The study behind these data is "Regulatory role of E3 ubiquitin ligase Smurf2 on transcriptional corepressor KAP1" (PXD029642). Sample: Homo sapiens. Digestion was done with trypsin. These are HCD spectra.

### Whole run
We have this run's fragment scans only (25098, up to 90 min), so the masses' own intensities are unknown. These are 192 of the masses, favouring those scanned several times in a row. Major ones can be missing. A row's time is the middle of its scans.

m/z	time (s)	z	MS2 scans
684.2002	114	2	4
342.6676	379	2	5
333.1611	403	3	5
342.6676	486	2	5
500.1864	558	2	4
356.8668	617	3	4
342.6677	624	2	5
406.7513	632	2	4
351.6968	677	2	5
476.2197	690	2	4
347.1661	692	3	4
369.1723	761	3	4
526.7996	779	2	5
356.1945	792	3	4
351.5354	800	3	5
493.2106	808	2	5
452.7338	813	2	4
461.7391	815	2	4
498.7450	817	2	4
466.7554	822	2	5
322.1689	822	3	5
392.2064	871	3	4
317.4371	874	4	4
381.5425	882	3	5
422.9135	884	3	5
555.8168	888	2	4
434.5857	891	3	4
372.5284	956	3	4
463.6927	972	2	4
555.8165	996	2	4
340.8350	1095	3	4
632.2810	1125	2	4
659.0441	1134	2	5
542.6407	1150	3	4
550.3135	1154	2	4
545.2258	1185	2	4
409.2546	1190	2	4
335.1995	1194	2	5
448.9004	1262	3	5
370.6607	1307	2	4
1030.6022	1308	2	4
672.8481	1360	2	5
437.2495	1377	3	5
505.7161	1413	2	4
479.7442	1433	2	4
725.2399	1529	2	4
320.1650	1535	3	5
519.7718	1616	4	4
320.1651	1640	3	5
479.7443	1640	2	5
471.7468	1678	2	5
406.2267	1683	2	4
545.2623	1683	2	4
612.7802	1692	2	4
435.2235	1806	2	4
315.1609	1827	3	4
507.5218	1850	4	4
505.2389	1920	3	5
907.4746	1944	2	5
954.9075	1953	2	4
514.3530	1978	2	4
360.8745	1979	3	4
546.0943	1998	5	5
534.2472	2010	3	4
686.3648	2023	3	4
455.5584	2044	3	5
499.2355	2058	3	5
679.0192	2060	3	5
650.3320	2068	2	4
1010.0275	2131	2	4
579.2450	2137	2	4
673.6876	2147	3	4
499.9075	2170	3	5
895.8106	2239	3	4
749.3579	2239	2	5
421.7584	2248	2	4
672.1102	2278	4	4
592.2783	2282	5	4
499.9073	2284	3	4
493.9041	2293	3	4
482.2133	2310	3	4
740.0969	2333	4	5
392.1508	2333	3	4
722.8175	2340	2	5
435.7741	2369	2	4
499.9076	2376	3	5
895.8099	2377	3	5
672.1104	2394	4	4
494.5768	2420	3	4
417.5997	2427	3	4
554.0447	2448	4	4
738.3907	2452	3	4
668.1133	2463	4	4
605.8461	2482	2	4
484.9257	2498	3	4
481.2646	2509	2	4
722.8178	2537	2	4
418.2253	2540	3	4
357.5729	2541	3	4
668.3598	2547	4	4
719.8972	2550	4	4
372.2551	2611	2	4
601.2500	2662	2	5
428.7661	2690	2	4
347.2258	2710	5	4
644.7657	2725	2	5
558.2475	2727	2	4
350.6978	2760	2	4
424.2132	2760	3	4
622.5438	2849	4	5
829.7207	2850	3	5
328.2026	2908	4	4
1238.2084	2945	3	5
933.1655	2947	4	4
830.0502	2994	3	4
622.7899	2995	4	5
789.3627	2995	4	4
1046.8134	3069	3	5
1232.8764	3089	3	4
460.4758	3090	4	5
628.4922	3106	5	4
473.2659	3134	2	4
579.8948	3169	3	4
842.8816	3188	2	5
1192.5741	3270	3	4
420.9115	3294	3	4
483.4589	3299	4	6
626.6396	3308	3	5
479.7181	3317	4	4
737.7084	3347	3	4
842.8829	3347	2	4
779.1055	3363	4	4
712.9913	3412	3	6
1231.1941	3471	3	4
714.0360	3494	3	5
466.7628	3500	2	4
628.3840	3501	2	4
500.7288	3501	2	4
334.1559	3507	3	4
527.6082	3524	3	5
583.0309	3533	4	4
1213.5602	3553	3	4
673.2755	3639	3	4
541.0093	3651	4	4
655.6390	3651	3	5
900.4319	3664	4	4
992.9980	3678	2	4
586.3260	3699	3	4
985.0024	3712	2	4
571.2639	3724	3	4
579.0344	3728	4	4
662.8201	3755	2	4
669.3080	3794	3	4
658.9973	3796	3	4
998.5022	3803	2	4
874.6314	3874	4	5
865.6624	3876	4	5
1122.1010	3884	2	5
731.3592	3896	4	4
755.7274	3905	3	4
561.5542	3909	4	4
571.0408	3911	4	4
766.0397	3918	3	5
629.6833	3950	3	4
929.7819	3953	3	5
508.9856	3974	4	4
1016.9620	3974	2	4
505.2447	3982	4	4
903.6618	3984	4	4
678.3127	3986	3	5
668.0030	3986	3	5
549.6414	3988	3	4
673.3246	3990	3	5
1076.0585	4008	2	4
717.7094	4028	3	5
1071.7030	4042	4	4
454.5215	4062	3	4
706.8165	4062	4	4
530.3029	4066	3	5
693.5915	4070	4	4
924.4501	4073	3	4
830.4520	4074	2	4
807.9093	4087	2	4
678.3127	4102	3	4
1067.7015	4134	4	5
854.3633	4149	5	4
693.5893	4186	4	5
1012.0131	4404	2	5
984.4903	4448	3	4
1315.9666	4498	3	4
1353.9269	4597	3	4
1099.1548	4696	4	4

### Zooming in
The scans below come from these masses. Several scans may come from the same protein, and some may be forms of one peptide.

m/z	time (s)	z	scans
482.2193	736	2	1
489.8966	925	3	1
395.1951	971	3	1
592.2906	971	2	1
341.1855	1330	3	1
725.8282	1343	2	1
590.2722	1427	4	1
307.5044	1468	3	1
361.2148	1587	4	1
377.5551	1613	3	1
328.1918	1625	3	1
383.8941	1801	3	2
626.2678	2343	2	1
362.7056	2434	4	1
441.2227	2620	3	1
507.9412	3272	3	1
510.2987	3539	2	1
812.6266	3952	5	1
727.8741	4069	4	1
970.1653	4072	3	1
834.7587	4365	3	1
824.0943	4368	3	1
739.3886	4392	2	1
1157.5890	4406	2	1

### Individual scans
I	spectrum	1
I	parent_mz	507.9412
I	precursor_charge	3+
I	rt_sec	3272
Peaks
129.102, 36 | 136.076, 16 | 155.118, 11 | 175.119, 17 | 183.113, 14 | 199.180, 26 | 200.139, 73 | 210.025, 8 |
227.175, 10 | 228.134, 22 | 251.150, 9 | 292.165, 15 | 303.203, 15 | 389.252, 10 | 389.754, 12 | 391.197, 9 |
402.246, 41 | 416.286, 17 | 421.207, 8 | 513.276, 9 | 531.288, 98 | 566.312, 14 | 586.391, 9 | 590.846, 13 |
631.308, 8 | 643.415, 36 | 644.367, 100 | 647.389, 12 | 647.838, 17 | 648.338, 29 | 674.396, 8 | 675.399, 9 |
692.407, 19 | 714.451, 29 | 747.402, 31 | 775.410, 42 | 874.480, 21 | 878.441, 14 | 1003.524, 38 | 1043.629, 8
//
Match: NLYKEVMLENLR (0.99)
Annotation: 175.119 = y1 | 402.246 = y3 | 531.288 = y4 | 644.367 = y5 | 775.410 = y6 | 874.480 = y7 | 1003.524 = y8 | 566.312 = y9(2+) | 647.838 = y10(2+) | 228.134 = b2 | 391.197 = b3 | 648.338 = b5 | 747.402 = b6 | 878.441 = b7 | 513.276 = y4-H2O | 631.308 = b5-NH3 | 200.139 = a2 | 292.165 = internal YK | 421.207 = internal YKE | 136.076 = immonium Y

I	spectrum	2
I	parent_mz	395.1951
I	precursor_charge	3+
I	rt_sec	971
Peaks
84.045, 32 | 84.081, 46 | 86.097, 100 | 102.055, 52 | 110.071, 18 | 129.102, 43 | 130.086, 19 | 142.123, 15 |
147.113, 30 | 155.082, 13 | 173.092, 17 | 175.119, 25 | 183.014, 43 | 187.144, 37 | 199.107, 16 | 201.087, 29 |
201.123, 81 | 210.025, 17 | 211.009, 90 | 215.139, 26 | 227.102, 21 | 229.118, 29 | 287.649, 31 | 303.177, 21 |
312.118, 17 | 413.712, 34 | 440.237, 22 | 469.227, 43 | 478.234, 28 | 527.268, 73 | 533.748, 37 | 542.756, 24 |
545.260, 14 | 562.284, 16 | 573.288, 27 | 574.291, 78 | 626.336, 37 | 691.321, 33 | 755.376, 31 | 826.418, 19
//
Match: VEEAEVSHQR (0.99)
Annotation: 175.119 = y1 | 303.177 = y2 | 440.237 = y3 | 527.268 = y4 | 626.336 = y5 | 755.376 = y6 | 826.418 = y7 | 413.712 = y7(2+) | 478.234 = y8(2+) | 542.756 = y9(2+) | 229.118 = b2 | 469.227 = y8-H2O(2+) | 533.748 = y9-H2O(2+) | 201.123 = a2 | 84.045 = immonium E-H2O | 102.055 = immonium E | 110.071 = immonium H

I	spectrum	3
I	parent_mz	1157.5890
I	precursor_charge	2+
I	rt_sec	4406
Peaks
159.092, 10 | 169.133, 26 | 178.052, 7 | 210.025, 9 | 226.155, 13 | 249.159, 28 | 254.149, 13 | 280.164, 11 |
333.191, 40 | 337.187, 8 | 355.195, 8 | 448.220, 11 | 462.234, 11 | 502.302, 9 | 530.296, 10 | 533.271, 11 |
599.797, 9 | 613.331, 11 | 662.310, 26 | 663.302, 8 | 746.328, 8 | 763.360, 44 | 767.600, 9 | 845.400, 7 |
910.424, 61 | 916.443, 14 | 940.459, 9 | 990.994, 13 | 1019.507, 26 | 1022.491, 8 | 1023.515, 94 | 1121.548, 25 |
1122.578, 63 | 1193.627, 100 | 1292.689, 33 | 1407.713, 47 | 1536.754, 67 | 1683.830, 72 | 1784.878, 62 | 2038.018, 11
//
Match: YLGPVTFEDVAVLFTEAEWK (0.99)
Annotation: 333.191 = y2 | 462.234 = y3 | 533.271 = y4 | 662.310 = y5 | 763.360 = y6 | 910.424 = y7 | 1023.515 = y8 | 1122.578 = y9 | 1193.627 = y10 | 1292.689 = y11 | 1407.713 = y12 | 1536.754 = y13 | 1683.830 = y14 | 1784.878 = y15 | 990.994 = y17(2+) | 2038.018 = y18 | 1019.507 = y18(2+) | 530.296 = b5 | 1022.491 = b9 | 1121.548 = b10 | 746.328 = y6-NH3 | 613.331 = b6-H2O | 249.159 = a2 | 502.302 = a5 | 254.149 = internal GPV | 355.195 = internal GPVT | 159.092 = immonium W

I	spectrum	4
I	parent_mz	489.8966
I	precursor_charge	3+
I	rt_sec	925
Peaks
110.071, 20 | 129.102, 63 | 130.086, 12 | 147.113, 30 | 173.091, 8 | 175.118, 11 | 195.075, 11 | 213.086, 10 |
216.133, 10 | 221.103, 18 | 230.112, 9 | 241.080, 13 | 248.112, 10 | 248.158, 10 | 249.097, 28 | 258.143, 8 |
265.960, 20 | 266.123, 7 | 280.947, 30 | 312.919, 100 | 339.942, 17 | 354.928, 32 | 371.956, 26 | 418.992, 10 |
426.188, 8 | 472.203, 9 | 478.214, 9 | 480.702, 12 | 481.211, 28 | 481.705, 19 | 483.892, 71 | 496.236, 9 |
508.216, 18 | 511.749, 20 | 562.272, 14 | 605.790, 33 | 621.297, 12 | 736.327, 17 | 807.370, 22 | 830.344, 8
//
Match: QESTSKADLNC(+57.02)SK (0.99)
Annotation: 147.113 = y1 | 508.216 = y4 | 621.297 = y5 | 736.327 = y6 | 807.370 = y7 | 511.749 = y9(2+) | 562.272 = y10(2+) | 605.790 = y11(2+) | 129.102 = y1-H2O | 130.086 = y1-NH3 | 216.133 = y2-H2O | 241.080 = b2-NH3 | 830.344 = b8-NH3 | 230.112 = a2 | 483.892 = prec-H2O(3+)

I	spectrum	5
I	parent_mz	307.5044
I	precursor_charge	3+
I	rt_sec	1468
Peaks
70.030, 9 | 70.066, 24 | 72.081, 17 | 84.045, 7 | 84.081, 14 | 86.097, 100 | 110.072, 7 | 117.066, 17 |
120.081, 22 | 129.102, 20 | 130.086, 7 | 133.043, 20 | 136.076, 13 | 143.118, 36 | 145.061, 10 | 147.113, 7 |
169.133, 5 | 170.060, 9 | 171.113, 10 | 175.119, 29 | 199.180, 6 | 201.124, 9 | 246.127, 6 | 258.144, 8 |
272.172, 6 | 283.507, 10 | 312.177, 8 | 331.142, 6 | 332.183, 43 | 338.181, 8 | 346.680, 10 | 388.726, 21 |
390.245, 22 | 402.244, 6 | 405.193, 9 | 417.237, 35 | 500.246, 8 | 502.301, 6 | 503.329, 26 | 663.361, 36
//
Match: SGLC(+57.02)LSKR (0.99)
Annotation: 175.119 = y1 | 390.245 = y3 | 503.329 = y4 | 663.361 = y5 | 332.183 = y5(2+) | 388.726 = y6(2+) | 417.237 = y7(2+) | 145.061 = b2 | 258.144 = b3 | 117.066 = a2 | 143.118 = internal GL-CO | 171.113 = internal GL | 201.124 = internal LS | 331.142 = internal GLC(+57.02) | 84.081 = immonium K-NH3 | 86.097 = immonium L/I | 133.043 = immonium C(cam)

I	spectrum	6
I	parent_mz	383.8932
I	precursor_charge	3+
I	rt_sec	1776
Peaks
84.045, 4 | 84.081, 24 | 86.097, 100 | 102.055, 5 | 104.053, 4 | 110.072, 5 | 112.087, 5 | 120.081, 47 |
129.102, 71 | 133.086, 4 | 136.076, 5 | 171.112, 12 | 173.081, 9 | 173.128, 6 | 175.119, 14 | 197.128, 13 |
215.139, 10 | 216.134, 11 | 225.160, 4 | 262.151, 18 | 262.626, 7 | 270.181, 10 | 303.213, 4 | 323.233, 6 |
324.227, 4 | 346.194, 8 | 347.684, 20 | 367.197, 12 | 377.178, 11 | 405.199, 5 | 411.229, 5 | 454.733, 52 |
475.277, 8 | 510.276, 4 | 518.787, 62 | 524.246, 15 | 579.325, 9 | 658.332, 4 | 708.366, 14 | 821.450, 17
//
Match: LSKIEFEKR (0.99)
Annotation: 175.119 = y1 | 303.213 = y2 | 579.325 = y4 | 708.366 = y5 | 821.450 = y6 | 411.229 = y6(2+) | 475.277 = y7(2+) | 518.787 = y8(2+) | 510.276 = y8-NH3(2+) | 173.128 = a2 | 216.134 = internal SK | 84.045 = immonium E-H2O | 84.081 = immonium K-NH3 | 86.097 = immonium L/I | 102.055 = immonium E | 112.087 = immonium R-NH3 | 120.081 = immonium F

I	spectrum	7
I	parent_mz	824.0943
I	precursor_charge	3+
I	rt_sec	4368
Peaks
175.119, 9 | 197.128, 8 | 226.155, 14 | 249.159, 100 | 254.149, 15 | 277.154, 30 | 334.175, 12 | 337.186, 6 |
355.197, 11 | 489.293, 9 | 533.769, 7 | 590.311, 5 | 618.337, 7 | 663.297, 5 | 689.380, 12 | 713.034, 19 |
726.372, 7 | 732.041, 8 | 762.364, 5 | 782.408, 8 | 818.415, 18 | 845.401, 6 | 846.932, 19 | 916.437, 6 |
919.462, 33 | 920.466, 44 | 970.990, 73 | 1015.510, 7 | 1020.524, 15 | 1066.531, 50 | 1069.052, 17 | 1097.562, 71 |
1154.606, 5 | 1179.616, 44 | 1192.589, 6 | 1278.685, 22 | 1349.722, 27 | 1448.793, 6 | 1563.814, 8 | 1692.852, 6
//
Compared with scan 3, the neutral mass is about 156.10 Da heavier. Moved by the same mass: scan 3's y2 to 489.293 (y3 here), y3 to 618.337 (y4 here), y5 to 818.415 (y6 here), y6 to 919.462 (y7 here), y7 to 1066.531 (y8 here).
Match: YLGPVTFEDVAVLFTEAEWKR (0.99)
Annotation: 175.119 = y1 | 489.293 = y3 | 618.337 = y4 | 818.415 = y6 | 919.462 = y7 | 1066.531 = y8 | 533.769 = y8(2+) | 1179.616 = y9 | 590.311 = y9(2+) | 1278.685 = y10 | 1349.722 = y11 | 1448.793 = y12 | 1563.814 = y13 | 782.408 = y13(2+) | 1692.852 = y14 | 846.932 = y14(2+) | 920.466 = y15(2+) | 970.990 = y16(2+) | 1020.524 = y17(2+) | 1069.052 = y18(2+) | 713.034 = y18(3+) | 1097.562 = y19(2+) | 732.041 = y19(3+) | 277.154 = b2 | 334.175 = b3 | 1192.589 = b11 | 249.159 = a2 | 197.128 = internal PV | 254.149 = internal GPV | 355.197 = internal GPVT

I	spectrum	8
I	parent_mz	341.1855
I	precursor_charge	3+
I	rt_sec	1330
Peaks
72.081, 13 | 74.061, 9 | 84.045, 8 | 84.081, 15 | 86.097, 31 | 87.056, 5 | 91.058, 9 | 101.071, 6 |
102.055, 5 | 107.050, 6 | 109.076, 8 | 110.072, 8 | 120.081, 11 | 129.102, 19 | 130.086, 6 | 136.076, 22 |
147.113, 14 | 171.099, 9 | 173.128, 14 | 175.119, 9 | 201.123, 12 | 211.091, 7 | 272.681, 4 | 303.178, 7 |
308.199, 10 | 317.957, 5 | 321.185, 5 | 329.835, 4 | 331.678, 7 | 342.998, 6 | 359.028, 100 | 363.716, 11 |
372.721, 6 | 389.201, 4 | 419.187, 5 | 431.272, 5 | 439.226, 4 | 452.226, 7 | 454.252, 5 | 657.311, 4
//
Match: NYEALKQR (0.99)
Annotation: 175.119 = y1 | 303.178 = y2 | 431.272 = y3 | 272.681 = y4(2+) | 308.199 = y5(2+) | 372.721 = y6(2+) | 454.252 = y7(2+) | 363.716 = y6-H2O(2+) | 87.056 = a1 | 84.045 = immonium E-H2O | 84.081 = immonium K-NH3 | 86.097 = immonium L/I | 101.071 = immonium Q | 102.055 = immonium E | 136.076 = immonium Y

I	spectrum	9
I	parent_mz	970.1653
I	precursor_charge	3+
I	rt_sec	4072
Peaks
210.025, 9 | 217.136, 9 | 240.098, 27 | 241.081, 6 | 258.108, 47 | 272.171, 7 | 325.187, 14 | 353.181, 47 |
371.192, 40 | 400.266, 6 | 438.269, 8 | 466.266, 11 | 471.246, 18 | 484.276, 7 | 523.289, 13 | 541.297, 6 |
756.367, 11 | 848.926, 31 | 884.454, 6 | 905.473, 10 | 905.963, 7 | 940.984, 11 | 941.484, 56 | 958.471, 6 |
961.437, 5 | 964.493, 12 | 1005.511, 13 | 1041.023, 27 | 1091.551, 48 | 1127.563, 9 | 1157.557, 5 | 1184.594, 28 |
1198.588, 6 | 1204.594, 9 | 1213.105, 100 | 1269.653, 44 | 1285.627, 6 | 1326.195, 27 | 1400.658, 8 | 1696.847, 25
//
Match: EQLLGWTAEALPAKDSAWPWEEKPR (0.90)
Annotation: 272.171 = y2 | 400.266 = y3 | 941.484 = y7 | 471.246 = y7(2+) | 1127.563 = y8 | 1198.588 = y9 | 1285.627 = y10 | 1400.658 = y11 | 1696.847 = y14 | 848.926 = y14(2+) | 905.473 = y15(2+) | 940.984 = y16(2+) | 1005.511 = y17(2+) | 1041.023 = y18(2+) | 1091.551 = y19(2+) | 1184.594 = y20(2+) | 1213.105 = y21(2+) | 1269.653 = y22(2+) | 1326.195 = y23(2+) | 884.454 = y23(3+) | 258.108 = b2 | 371.192 = b3 | 484.276 = b4 | 541.297 = b5 | 756.367 = y12-NH3(2+) | 1204.594 = y21-NH3(2+) | 240.098 = b2-H2O | 241.081 = b2-NH3 | 353.181 = b3-H2O | 466.266 = b4-H2O | 523.289 = b5-H2O | 964.493 = prec-NH3(3+)

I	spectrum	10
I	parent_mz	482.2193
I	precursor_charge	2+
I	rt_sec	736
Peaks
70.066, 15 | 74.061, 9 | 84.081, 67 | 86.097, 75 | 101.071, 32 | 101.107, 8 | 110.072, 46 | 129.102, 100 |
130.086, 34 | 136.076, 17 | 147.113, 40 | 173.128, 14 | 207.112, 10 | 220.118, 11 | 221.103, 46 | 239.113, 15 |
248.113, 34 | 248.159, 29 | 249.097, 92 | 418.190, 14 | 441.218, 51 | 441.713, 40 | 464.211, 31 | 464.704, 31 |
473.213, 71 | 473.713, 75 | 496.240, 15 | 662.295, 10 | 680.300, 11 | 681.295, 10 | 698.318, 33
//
Match: unknown

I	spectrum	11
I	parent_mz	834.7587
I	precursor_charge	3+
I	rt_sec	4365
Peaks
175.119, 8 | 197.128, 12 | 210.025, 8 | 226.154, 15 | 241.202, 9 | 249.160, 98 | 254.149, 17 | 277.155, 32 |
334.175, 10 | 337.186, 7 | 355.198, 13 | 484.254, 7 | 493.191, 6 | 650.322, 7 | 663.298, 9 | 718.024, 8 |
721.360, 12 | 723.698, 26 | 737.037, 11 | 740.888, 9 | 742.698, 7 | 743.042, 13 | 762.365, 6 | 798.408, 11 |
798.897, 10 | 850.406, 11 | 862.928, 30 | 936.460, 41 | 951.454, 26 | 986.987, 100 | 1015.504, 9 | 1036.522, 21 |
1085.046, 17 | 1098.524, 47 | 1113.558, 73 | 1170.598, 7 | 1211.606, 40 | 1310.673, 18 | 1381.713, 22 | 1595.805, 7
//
Relative to scan 7, this peptide measures about 31.99 Da heavier. Shared peaks include that scan's b2, b3 and y1. Moved by the same mass: scan 7's y4 to 650.322, y6 to 850.406, y7 to 951.454, y8 to 1098.524, y9 to 1211.606.
Match: YLGPVTFEDVAVLFTEAEW(+31.99)KR (0.85)
Annotation: 175.119 = y1 | 650.322 = y4 | 721.360 = y5 | 850.406 = y6 | 951.454 = y7 | 1098.524 = y8 | 1211.606 = y9 | 1310.673 = y10 | 1381.713 = y11 | 740.888 = y12(2+) | 1595.805 = y13 | 798.408 = y13(2+) | 862.928 = y14(2+) | 936.460 = y15(2+) | 986.987 = y16(2+) | 1036.522 = y17(2+) | 1085.046 = y18(2+) | 723.698 = y18(3+) | 1113.558 = y19(2+) | 277.155 = b2 | 334.175 = b3 | 249.160 = a2 | 197.128 = internal PV | 254.149 = internal GPV | 355.198 = internal GPVT | 493.191 = internal TFED

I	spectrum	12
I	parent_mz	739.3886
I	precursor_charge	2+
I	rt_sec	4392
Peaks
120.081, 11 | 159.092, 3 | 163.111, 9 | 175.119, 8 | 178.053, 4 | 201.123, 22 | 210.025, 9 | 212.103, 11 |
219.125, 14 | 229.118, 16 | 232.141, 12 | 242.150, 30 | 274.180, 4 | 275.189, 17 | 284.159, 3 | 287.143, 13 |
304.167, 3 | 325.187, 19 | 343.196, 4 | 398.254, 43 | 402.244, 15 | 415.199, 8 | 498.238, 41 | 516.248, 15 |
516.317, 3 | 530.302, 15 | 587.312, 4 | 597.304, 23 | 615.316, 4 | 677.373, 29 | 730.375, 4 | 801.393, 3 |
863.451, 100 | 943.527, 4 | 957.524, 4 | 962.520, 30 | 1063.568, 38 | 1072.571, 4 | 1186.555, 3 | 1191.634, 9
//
Match: (+42.01)-MLQTVWFQGLGR (0.99)
Annotation: 175.119 = y1 | 232.141 = y2 | 402.244 = y4 | 530.302 = y5 | 677.373 = y6 | 863.451 = y7 | 962.520 = y8 | 1063.568 = y9 | 1191.634 = y10 | 287.143 = b2 | 415.199 = b3 | 516.248 = b4 | 615.316 = b5 | 801.393 = b6 | 587.312 = y10-H2O(2+) | 498.238 = b4-H2O | 597.304 = b5-H2O | 730.375 = prec-H2O(2+) | 201.123 = internal TV | 242.150 = internal LQ | 325.187 = internal LQT-H2O | 343.196 = internal LQT | 120.081 = immonium F | 159.092 = immonium W

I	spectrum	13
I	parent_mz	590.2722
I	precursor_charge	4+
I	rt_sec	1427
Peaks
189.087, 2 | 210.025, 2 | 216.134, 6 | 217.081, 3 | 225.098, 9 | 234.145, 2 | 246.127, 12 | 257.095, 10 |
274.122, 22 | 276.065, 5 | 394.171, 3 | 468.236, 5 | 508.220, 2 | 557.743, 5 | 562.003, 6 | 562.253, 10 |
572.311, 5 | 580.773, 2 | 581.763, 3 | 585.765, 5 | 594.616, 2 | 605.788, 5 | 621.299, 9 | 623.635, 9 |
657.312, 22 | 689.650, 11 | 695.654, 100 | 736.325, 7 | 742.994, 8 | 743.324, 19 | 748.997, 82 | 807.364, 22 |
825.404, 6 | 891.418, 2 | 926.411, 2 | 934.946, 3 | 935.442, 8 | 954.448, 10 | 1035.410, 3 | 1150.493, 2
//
Relative to scan 4, this peptide measures about 890.39 Da heavier. The peaks in common include scan 4's y4, y5, y6, y7 and y11(2+).
Match: LC(+57.02)DTSSARQESTSKADLNC(+57.02)SK (0.99)
Annotation: 234.145 = y2 | 394.171 = y3 | 508.220 = y4 | 621.299 = y5 | 736.325 = y6 | 807.364 = y7 | 468.236 = y8(2+) | 605.788 = y11(2+) | 891.418 = y16(2+) | 594.616 = y16(3+) | 934.946 = y17(2+) | 623.635 = y17(3+) | 657.312 = y18(3+) | 695.654 = y19(3+) | 748.997 = y20(3+) | 562.003 = y20(4+) | 274.122 = b2 | 216.134 = y2-H2O | 926.411 = y17-NH3(2+) | 246.127 = a2 | 585.765 = prec-H2O(4+) | 189.087 = internal TS | 217.081 = internal DT | 276.065 = internal C(+57.02)D | 562.253 = y20(4+) iso1

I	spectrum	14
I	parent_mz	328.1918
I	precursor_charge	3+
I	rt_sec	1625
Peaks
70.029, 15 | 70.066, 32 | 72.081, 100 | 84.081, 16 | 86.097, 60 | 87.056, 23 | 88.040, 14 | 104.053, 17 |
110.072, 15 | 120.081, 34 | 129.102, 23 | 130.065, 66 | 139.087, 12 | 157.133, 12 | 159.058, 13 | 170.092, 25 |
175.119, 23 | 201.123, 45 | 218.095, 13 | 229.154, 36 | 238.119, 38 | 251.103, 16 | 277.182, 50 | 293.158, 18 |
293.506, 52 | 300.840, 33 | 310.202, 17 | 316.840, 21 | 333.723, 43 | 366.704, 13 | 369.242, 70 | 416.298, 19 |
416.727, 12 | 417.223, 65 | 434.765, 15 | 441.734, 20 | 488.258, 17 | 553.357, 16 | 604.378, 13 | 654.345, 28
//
Match: NMALHLKR (0.99)
Annotation: 175.119 = y1 | 416.298 = y3 | 553.357 = y4 | 277.182 = y4(2+) | 333.723 = y5(2+) | 369.242 = y6(2+) | 434.765 = y7(2+) | 87.056 = a1 | 218.095 = a2 | 84.081 = immonium K-NH3 | 86.097 = immonium L/I | 104.053 = immonium M | 110.072 = immonium H

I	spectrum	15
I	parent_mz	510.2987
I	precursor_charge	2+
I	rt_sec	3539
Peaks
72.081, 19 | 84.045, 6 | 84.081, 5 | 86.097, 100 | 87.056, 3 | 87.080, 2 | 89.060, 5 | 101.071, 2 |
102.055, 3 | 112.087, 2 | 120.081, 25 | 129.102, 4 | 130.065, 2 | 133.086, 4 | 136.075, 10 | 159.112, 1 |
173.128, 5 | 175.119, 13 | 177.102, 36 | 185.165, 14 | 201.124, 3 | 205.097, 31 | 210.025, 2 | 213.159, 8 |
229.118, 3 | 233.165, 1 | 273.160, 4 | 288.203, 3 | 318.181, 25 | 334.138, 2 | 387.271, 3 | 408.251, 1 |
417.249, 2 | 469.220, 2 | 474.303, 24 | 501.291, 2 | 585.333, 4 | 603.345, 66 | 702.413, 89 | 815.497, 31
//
Match: GFIVESVLR (0.99)
Annotation: 175.119 = y1 | 288.203 = y2 | 387.271 = y3 | 474.303 = y4 | 603.345 = y5 | 702.413 = y6 | 815.497 = y7 | 408.251 = y7(2+) | 205.097 = b2 | 318.181 = b3 | 417.249 = b4 | 585.333 = y5-H2O | 177.102 = a2 | 501.291 = prec-H2O(2+) | 185.165 = internal IV-CO | 201.124 = internal VE-CO | 213.159 = internal IV | 229.118 = internal VE | 72.081 = immonium V | 84.045 = immonium E-H2O | 86.097 = immonium L/I | 102.055 = immonium E | 112.087 = immonium R-NH3 | 120.081 = immonium F

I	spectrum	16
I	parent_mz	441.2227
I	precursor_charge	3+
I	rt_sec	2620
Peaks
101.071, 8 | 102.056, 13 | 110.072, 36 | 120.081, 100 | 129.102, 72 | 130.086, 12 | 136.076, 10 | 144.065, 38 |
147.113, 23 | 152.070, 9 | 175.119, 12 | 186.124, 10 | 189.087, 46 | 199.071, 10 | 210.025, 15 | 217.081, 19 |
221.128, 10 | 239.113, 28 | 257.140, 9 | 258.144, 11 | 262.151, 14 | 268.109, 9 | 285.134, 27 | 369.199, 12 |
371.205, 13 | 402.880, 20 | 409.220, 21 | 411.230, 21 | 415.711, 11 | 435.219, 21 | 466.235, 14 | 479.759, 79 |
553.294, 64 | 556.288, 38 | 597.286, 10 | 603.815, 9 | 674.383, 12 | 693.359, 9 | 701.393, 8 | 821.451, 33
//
Match: DTFHFLREEK (0.99)
Annotation: 147.113 = y1 | 674.383 = y5 | 821.451 = y6 | 411.230 = y6(2+) | 479.759 = y7(2+) | 553.294 = y8(2+) | 369.199 = y8(3+) | 603.815 = y9(2+) | 402.880 = y9(3+) | 217.081 = b2 | 129.102 = y1-H2O | 130.086 = y1-NH3 | 258.144 = y2-H2O | 199.071 = b2-H2O | 189.087 = a2 | 435.219 = prec-H2O(3+) | 257.140 = internal FH-CO | 285.134 = internal FH | 102.056 = immonium E | 110.072 = immonium H | 120.081 = immonium F

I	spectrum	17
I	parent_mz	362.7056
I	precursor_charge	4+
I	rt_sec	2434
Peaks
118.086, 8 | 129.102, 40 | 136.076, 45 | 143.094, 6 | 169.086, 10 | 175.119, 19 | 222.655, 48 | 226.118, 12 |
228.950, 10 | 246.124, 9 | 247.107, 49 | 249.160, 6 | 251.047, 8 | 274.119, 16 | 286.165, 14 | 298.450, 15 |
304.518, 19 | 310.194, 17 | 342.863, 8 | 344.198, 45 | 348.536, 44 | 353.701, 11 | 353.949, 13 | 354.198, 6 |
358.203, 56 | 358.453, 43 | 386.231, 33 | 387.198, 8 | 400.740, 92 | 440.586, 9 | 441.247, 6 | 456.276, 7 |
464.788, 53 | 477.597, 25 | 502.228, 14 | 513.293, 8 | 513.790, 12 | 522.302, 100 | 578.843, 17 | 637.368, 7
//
Match: QYIDKLNELRR (0.99)
Annotation: 175.119 = y1 | 222.655 = y3(2+) | 344.198 = y5(2+) | 400.740 = y6(2+) | 464.788 = y7(2+) | 310.194 = y7(3+) | 522.302 = y8(2+) | 348.536 = y8(3+) | 578.843 = y9(2+) | 386.231 = y9(3+) | 440.586 = y10(3+) | 456.276 = y7-NH3(2+) | 513.293 = y8-H2O(2+) | 513.790 = y8-NH3(2+) | 274.119 = b2-H2O | 387.198 = b3-H2O | 502.228 = b4-H2O | 358.203 = prec-H2O(4+) | 358.453 = prec-NH3(4+) | 136.076 = immonium Y

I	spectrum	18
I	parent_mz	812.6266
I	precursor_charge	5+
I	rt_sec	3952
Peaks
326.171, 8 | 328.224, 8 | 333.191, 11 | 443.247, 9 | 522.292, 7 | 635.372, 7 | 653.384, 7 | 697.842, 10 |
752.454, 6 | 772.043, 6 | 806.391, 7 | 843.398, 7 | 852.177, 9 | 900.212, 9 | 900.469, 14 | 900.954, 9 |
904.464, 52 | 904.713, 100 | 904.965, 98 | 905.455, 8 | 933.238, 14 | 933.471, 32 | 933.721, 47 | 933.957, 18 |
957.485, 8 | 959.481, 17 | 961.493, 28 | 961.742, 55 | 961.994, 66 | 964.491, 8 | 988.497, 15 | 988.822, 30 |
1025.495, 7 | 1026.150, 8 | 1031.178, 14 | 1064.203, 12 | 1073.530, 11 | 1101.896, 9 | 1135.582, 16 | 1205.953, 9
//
Match: TILDPLTLVQGNQNEDKHLVTDNPSKINPETVAEWK picked at isotope +2 (0.80)
Annotation: 333.191 = y2 | 959.481 = y8 | 1073.530 = y9 | 964.491 = y17(2+) | 988.497 = y26(3+) | 1031.178 = y27(3+) | 1064.203 = y28(3+) | 1101.896 = y29(3+) | 1135.582 = y30(3+) | 328.224 = b3 | 443.247 = b4 | 653.384 = b6 | 522.292 = b5-H2O | 635.372 = b6-H2O

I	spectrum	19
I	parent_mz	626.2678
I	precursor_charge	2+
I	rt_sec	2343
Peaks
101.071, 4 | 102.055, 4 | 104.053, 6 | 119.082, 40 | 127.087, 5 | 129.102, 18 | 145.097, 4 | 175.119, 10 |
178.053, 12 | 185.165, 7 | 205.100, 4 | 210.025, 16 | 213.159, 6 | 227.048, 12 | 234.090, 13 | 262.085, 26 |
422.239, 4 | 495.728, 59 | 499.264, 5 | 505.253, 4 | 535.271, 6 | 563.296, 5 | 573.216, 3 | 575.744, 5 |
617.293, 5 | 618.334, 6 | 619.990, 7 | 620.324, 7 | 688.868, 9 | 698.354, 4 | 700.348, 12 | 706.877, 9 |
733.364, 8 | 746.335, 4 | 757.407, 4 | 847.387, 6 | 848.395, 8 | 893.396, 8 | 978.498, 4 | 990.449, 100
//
Match: TC(+57.02)PC(+57.02)DIC(+57.02)GLR (0.99)
Annotation: 175.119 = y1 | 505.253 = y4 | 618.334 = y5 | 733.364 = y6 | 893.396 = y7 | 990.449 = y8 | 495.728 = y8(2+) | 575.744 = y9(2+) | 262.085 = b2 | 234.090 = a2

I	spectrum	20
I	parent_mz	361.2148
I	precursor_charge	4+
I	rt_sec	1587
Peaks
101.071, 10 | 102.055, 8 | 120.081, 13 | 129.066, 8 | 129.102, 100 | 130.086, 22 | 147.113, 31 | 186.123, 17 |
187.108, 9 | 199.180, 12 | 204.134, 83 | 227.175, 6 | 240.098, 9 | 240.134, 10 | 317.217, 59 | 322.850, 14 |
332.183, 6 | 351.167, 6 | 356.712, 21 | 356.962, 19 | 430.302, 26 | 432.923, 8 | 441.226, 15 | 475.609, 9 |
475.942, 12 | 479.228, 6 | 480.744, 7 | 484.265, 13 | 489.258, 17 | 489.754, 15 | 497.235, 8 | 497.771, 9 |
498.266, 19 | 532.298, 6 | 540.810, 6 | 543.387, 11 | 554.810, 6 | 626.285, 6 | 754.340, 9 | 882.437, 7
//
Match: QQKEEQKIILGK (0.90)
Annotation: 147.113 = y1 | 204.134 = y2 | 317.217 = y3 | 430.302 = y4 | 543.387 = y5 | 129.102 = y1-H2O | 130.086 = y1-NH3 | 186.123 = y2-H2O | 187.108 = y2-NH3 | 240.098 = b2-NH3 | 497.235 = b4-NH3 | 754.340 = b6-NH3 | 882.437 = b7-NH3 | 441.226 = b7-H2O(2+) | 497.771 = b8-H2O(2+) | 498.266 = b8-NH3(2+) | 101.071 = a1 | 356.712 = prec-H2O(4+) | 199.180 = internal II-CO | 227.175 = internal II | 102.055 = immonium E | 356.962 = prec-H2O(4+) iso1

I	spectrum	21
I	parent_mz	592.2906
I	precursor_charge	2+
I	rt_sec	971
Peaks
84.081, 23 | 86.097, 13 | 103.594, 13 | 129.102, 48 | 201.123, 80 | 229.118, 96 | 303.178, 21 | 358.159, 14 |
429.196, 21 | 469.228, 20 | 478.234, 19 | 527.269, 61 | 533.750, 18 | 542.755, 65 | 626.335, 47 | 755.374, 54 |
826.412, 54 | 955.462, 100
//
The same neutral mass as scan 2, in a different charge state and at about the same time. The peaks in common include scan 2's b2, y2, y4, y5, y6, y7, y8(2+) and y9(2+).
Match: VEEAEVSHQR (0.99)
Annotation: 303.178 = y2 | 527.269 = y4 | 626.335 = y5 | 755.374 = y6 | 826.412 = y7 | 955.462 = y8 | 478.234 = y8(2+) | 542.755 = y9(2+) | 229.118 = b2 | 358.159 = b3 | 429.196 = b4 | 469.228 = y8-H2O(2+) | 533.750 = y9-H2O(2+) | 201.123 = a2

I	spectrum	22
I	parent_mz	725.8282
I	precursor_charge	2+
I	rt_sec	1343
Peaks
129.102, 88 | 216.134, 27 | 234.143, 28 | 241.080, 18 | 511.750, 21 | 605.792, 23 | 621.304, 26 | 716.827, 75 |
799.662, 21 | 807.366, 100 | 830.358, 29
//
Compared with scan 4, this peptide measures about 17.03 Da lighter. The peaks in common include that scan's y5, y7, y9(2+) and y11(2+).
Match: (-17.03)-QESTSKADLNC(+57.02)SK (0.90)
Annotation: 234.143 = y2 | 621.304 = y5 | 807.366 = y7 | 511.750 = y9(2+) | 605.792 = y11(2+) | 241.080 = b2 | 830.358 = b8 | 129.102 = y1-H2O | 216.134 = y2-H2O | 716.827 = prec-H2O(2+)

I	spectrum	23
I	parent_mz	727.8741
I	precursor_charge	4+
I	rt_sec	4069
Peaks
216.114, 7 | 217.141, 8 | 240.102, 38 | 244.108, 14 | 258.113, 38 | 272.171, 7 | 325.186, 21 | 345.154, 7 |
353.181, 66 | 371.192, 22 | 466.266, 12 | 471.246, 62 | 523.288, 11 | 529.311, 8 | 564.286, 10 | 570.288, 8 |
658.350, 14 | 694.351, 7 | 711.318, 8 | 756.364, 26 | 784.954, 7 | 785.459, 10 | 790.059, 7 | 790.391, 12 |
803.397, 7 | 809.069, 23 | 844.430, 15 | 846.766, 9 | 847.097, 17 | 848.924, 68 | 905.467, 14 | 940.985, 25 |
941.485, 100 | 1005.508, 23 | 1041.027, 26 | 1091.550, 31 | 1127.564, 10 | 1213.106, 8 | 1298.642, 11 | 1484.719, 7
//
The same neutral mass as scan 9, in a different charge state and at about the same time. The peaks in common include scan 9's y8, y14(2+), y15(2+), y16(2+), y17(2+), y18(2+), y19(2+) and y21(2+).
Match: EQLLGWTAEALPAKDSAWPWEEKPR (0.99)
Annotation: 272.171 = y2 | 529.311 = y4 | 658.350 = y5 | 844.430 = y6 | 941.485 = y7 | 471.246 = y7(2+) | 1127.564 = y8 | 564.286 = y8(2+) | 848.924 = y14(2+) | 905.467 = y15(2+) | 940.985 = y16(2+) | 1005.508 = y17(2+) | 1041.027 = y18(2+) | 694.351 = y18(3+) | 1091.550 = y19(2+) | 790.059 = y20(3+) | 1213.106 = y21(2+) | 809.069 = y21(3+) | 846.766 = y22(3+) | 371.192 = b3 | 756.364 = y12-NH3(2+) | 353.181 = b3-H2O | 466.266 = b4-H2O | 523.288 = b5-H2O | 216.114 = internal GW-CO | 244.108 = internal GW | 345.154 = internal GWT | 570.288 = internal PAKDSA | 790.391 = y20(3+) iso1 | 847.097 = y22(3+) iso1

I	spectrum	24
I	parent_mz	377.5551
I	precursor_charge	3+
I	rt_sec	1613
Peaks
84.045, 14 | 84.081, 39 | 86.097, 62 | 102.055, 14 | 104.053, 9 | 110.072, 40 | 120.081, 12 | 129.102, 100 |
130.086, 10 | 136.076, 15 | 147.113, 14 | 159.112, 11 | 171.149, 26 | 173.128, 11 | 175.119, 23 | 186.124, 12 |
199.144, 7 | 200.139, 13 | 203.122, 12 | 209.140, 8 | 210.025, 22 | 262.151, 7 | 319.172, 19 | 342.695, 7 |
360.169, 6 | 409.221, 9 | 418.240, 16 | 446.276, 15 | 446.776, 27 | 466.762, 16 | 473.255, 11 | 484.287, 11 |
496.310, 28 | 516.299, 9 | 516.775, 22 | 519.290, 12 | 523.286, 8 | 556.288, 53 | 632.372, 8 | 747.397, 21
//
Match: VVGKDLTVSGR (0.99)
Annotation: 175.119 = y1 | 319.172 = y3 | 418.240 = y4 | 519.290 = y5 | 632.372 = y6 | 747.397 = y7 | 466.762 = y9(2+) | 516.299 = y10(2+) | 199.144 = b2 | 171.149 = a2 | 84.081 = immonium K-NH3 | 86.097 = immonium L/I

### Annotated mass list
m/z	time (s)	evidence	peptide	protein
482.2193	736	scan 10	no label	-
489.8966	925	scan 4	QESTSKADLNC(+57.02)SK	OBI1
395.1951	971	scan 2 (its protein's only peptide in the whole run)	VEEAEVSHQR	ZNF175 (rests on one peptide)
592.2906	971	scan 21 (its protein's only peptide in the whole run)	VEEAEVSHQR	ZNF175 (rests on one peptide)
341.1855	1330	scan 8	NYEALKQR	CCDC88A
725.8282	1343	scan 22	(-17.03)-QESTSKADLNC(+57.02)SK	OBI1
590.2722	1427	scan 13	LC(+57.02)DTSSARQESTSKADLNC(+57.02)SK	OBI1
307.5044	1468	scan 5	SGLC(+57.02)LSKR	OBI1
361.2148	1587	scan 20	QQKEEQKIILGK	ARGLU1
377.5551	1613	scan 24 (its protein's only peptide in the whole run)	VVGKDLTVSGR	LAGE3 (rests on one peptide)
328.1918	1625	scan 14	NMALHLKR	CCDC88A
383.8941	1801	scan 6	LSKIEFEKR	CCDC88A
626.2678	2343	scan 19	TC(+57.02)PC(+57.02)DIC(+57.02)GLR	ZNF792
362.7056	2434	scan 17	QYIDKLNELRR	CCDC88A
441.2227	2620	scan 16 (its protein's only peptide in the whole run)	DTFHFLREEK	ZNF224 (or a close relative) (rests on one peptide)
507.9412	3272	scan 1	NLYKEVMLENLR	ZNF589
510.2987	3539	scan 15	GFIVESVLR	ZNF589
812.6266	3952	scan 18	TILDPLTLVQGNQNEDKHLVTDNPSKINPETVAEWK picked at isotope +2 (uncertain)	OBI1, if the peptide is right
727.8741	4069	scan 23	EQLLGWTAEALPAKDSAWPWEEKPR	ZNF589
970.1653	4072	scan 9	EQLLGWTAEALPAKDSAWPWEEKPR	ZNF589
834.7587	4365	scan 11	YLGPVTFEDVAVLFTEAEW(+31.99)KR	ZNF589
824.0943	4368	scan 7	YLGPVTFEDVAVLFTEAEWKR	ZNF589
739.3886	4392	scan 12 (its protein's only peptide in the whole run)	(+42.01)-MLQTVWFQGLGR	ZNF619 (or a close relative) (rests on one peptide)
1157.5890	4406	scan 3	YLGPVTFEDVAVLFTEAEWK	ZNF589

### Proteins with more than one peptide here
- Scans 1, 3, 7, 9, 11, 15 and 23: 5 peptides of Zinc finger protein 589 (ZNF589, Q86UQ0). These scans cover residues 6-51, 58-69 and 284-292 of its 364 residues.
- Scans 4, 5, 13 and 22: 3 peptides of ORC ubiquitin ligase 1 (OBI1, Q5W0B1). These scans cover residues 320-340 and 503-510 of its 726 residues. Scan 18 may belong here too.
- Scans 6, 8, 14 and 17: 4 peptides of Girdin (CCDC88A, Q3V6T2). These scans cover residues 192-199, 603-611, 1003-1010 and 1358-1368 of its 1871 residues.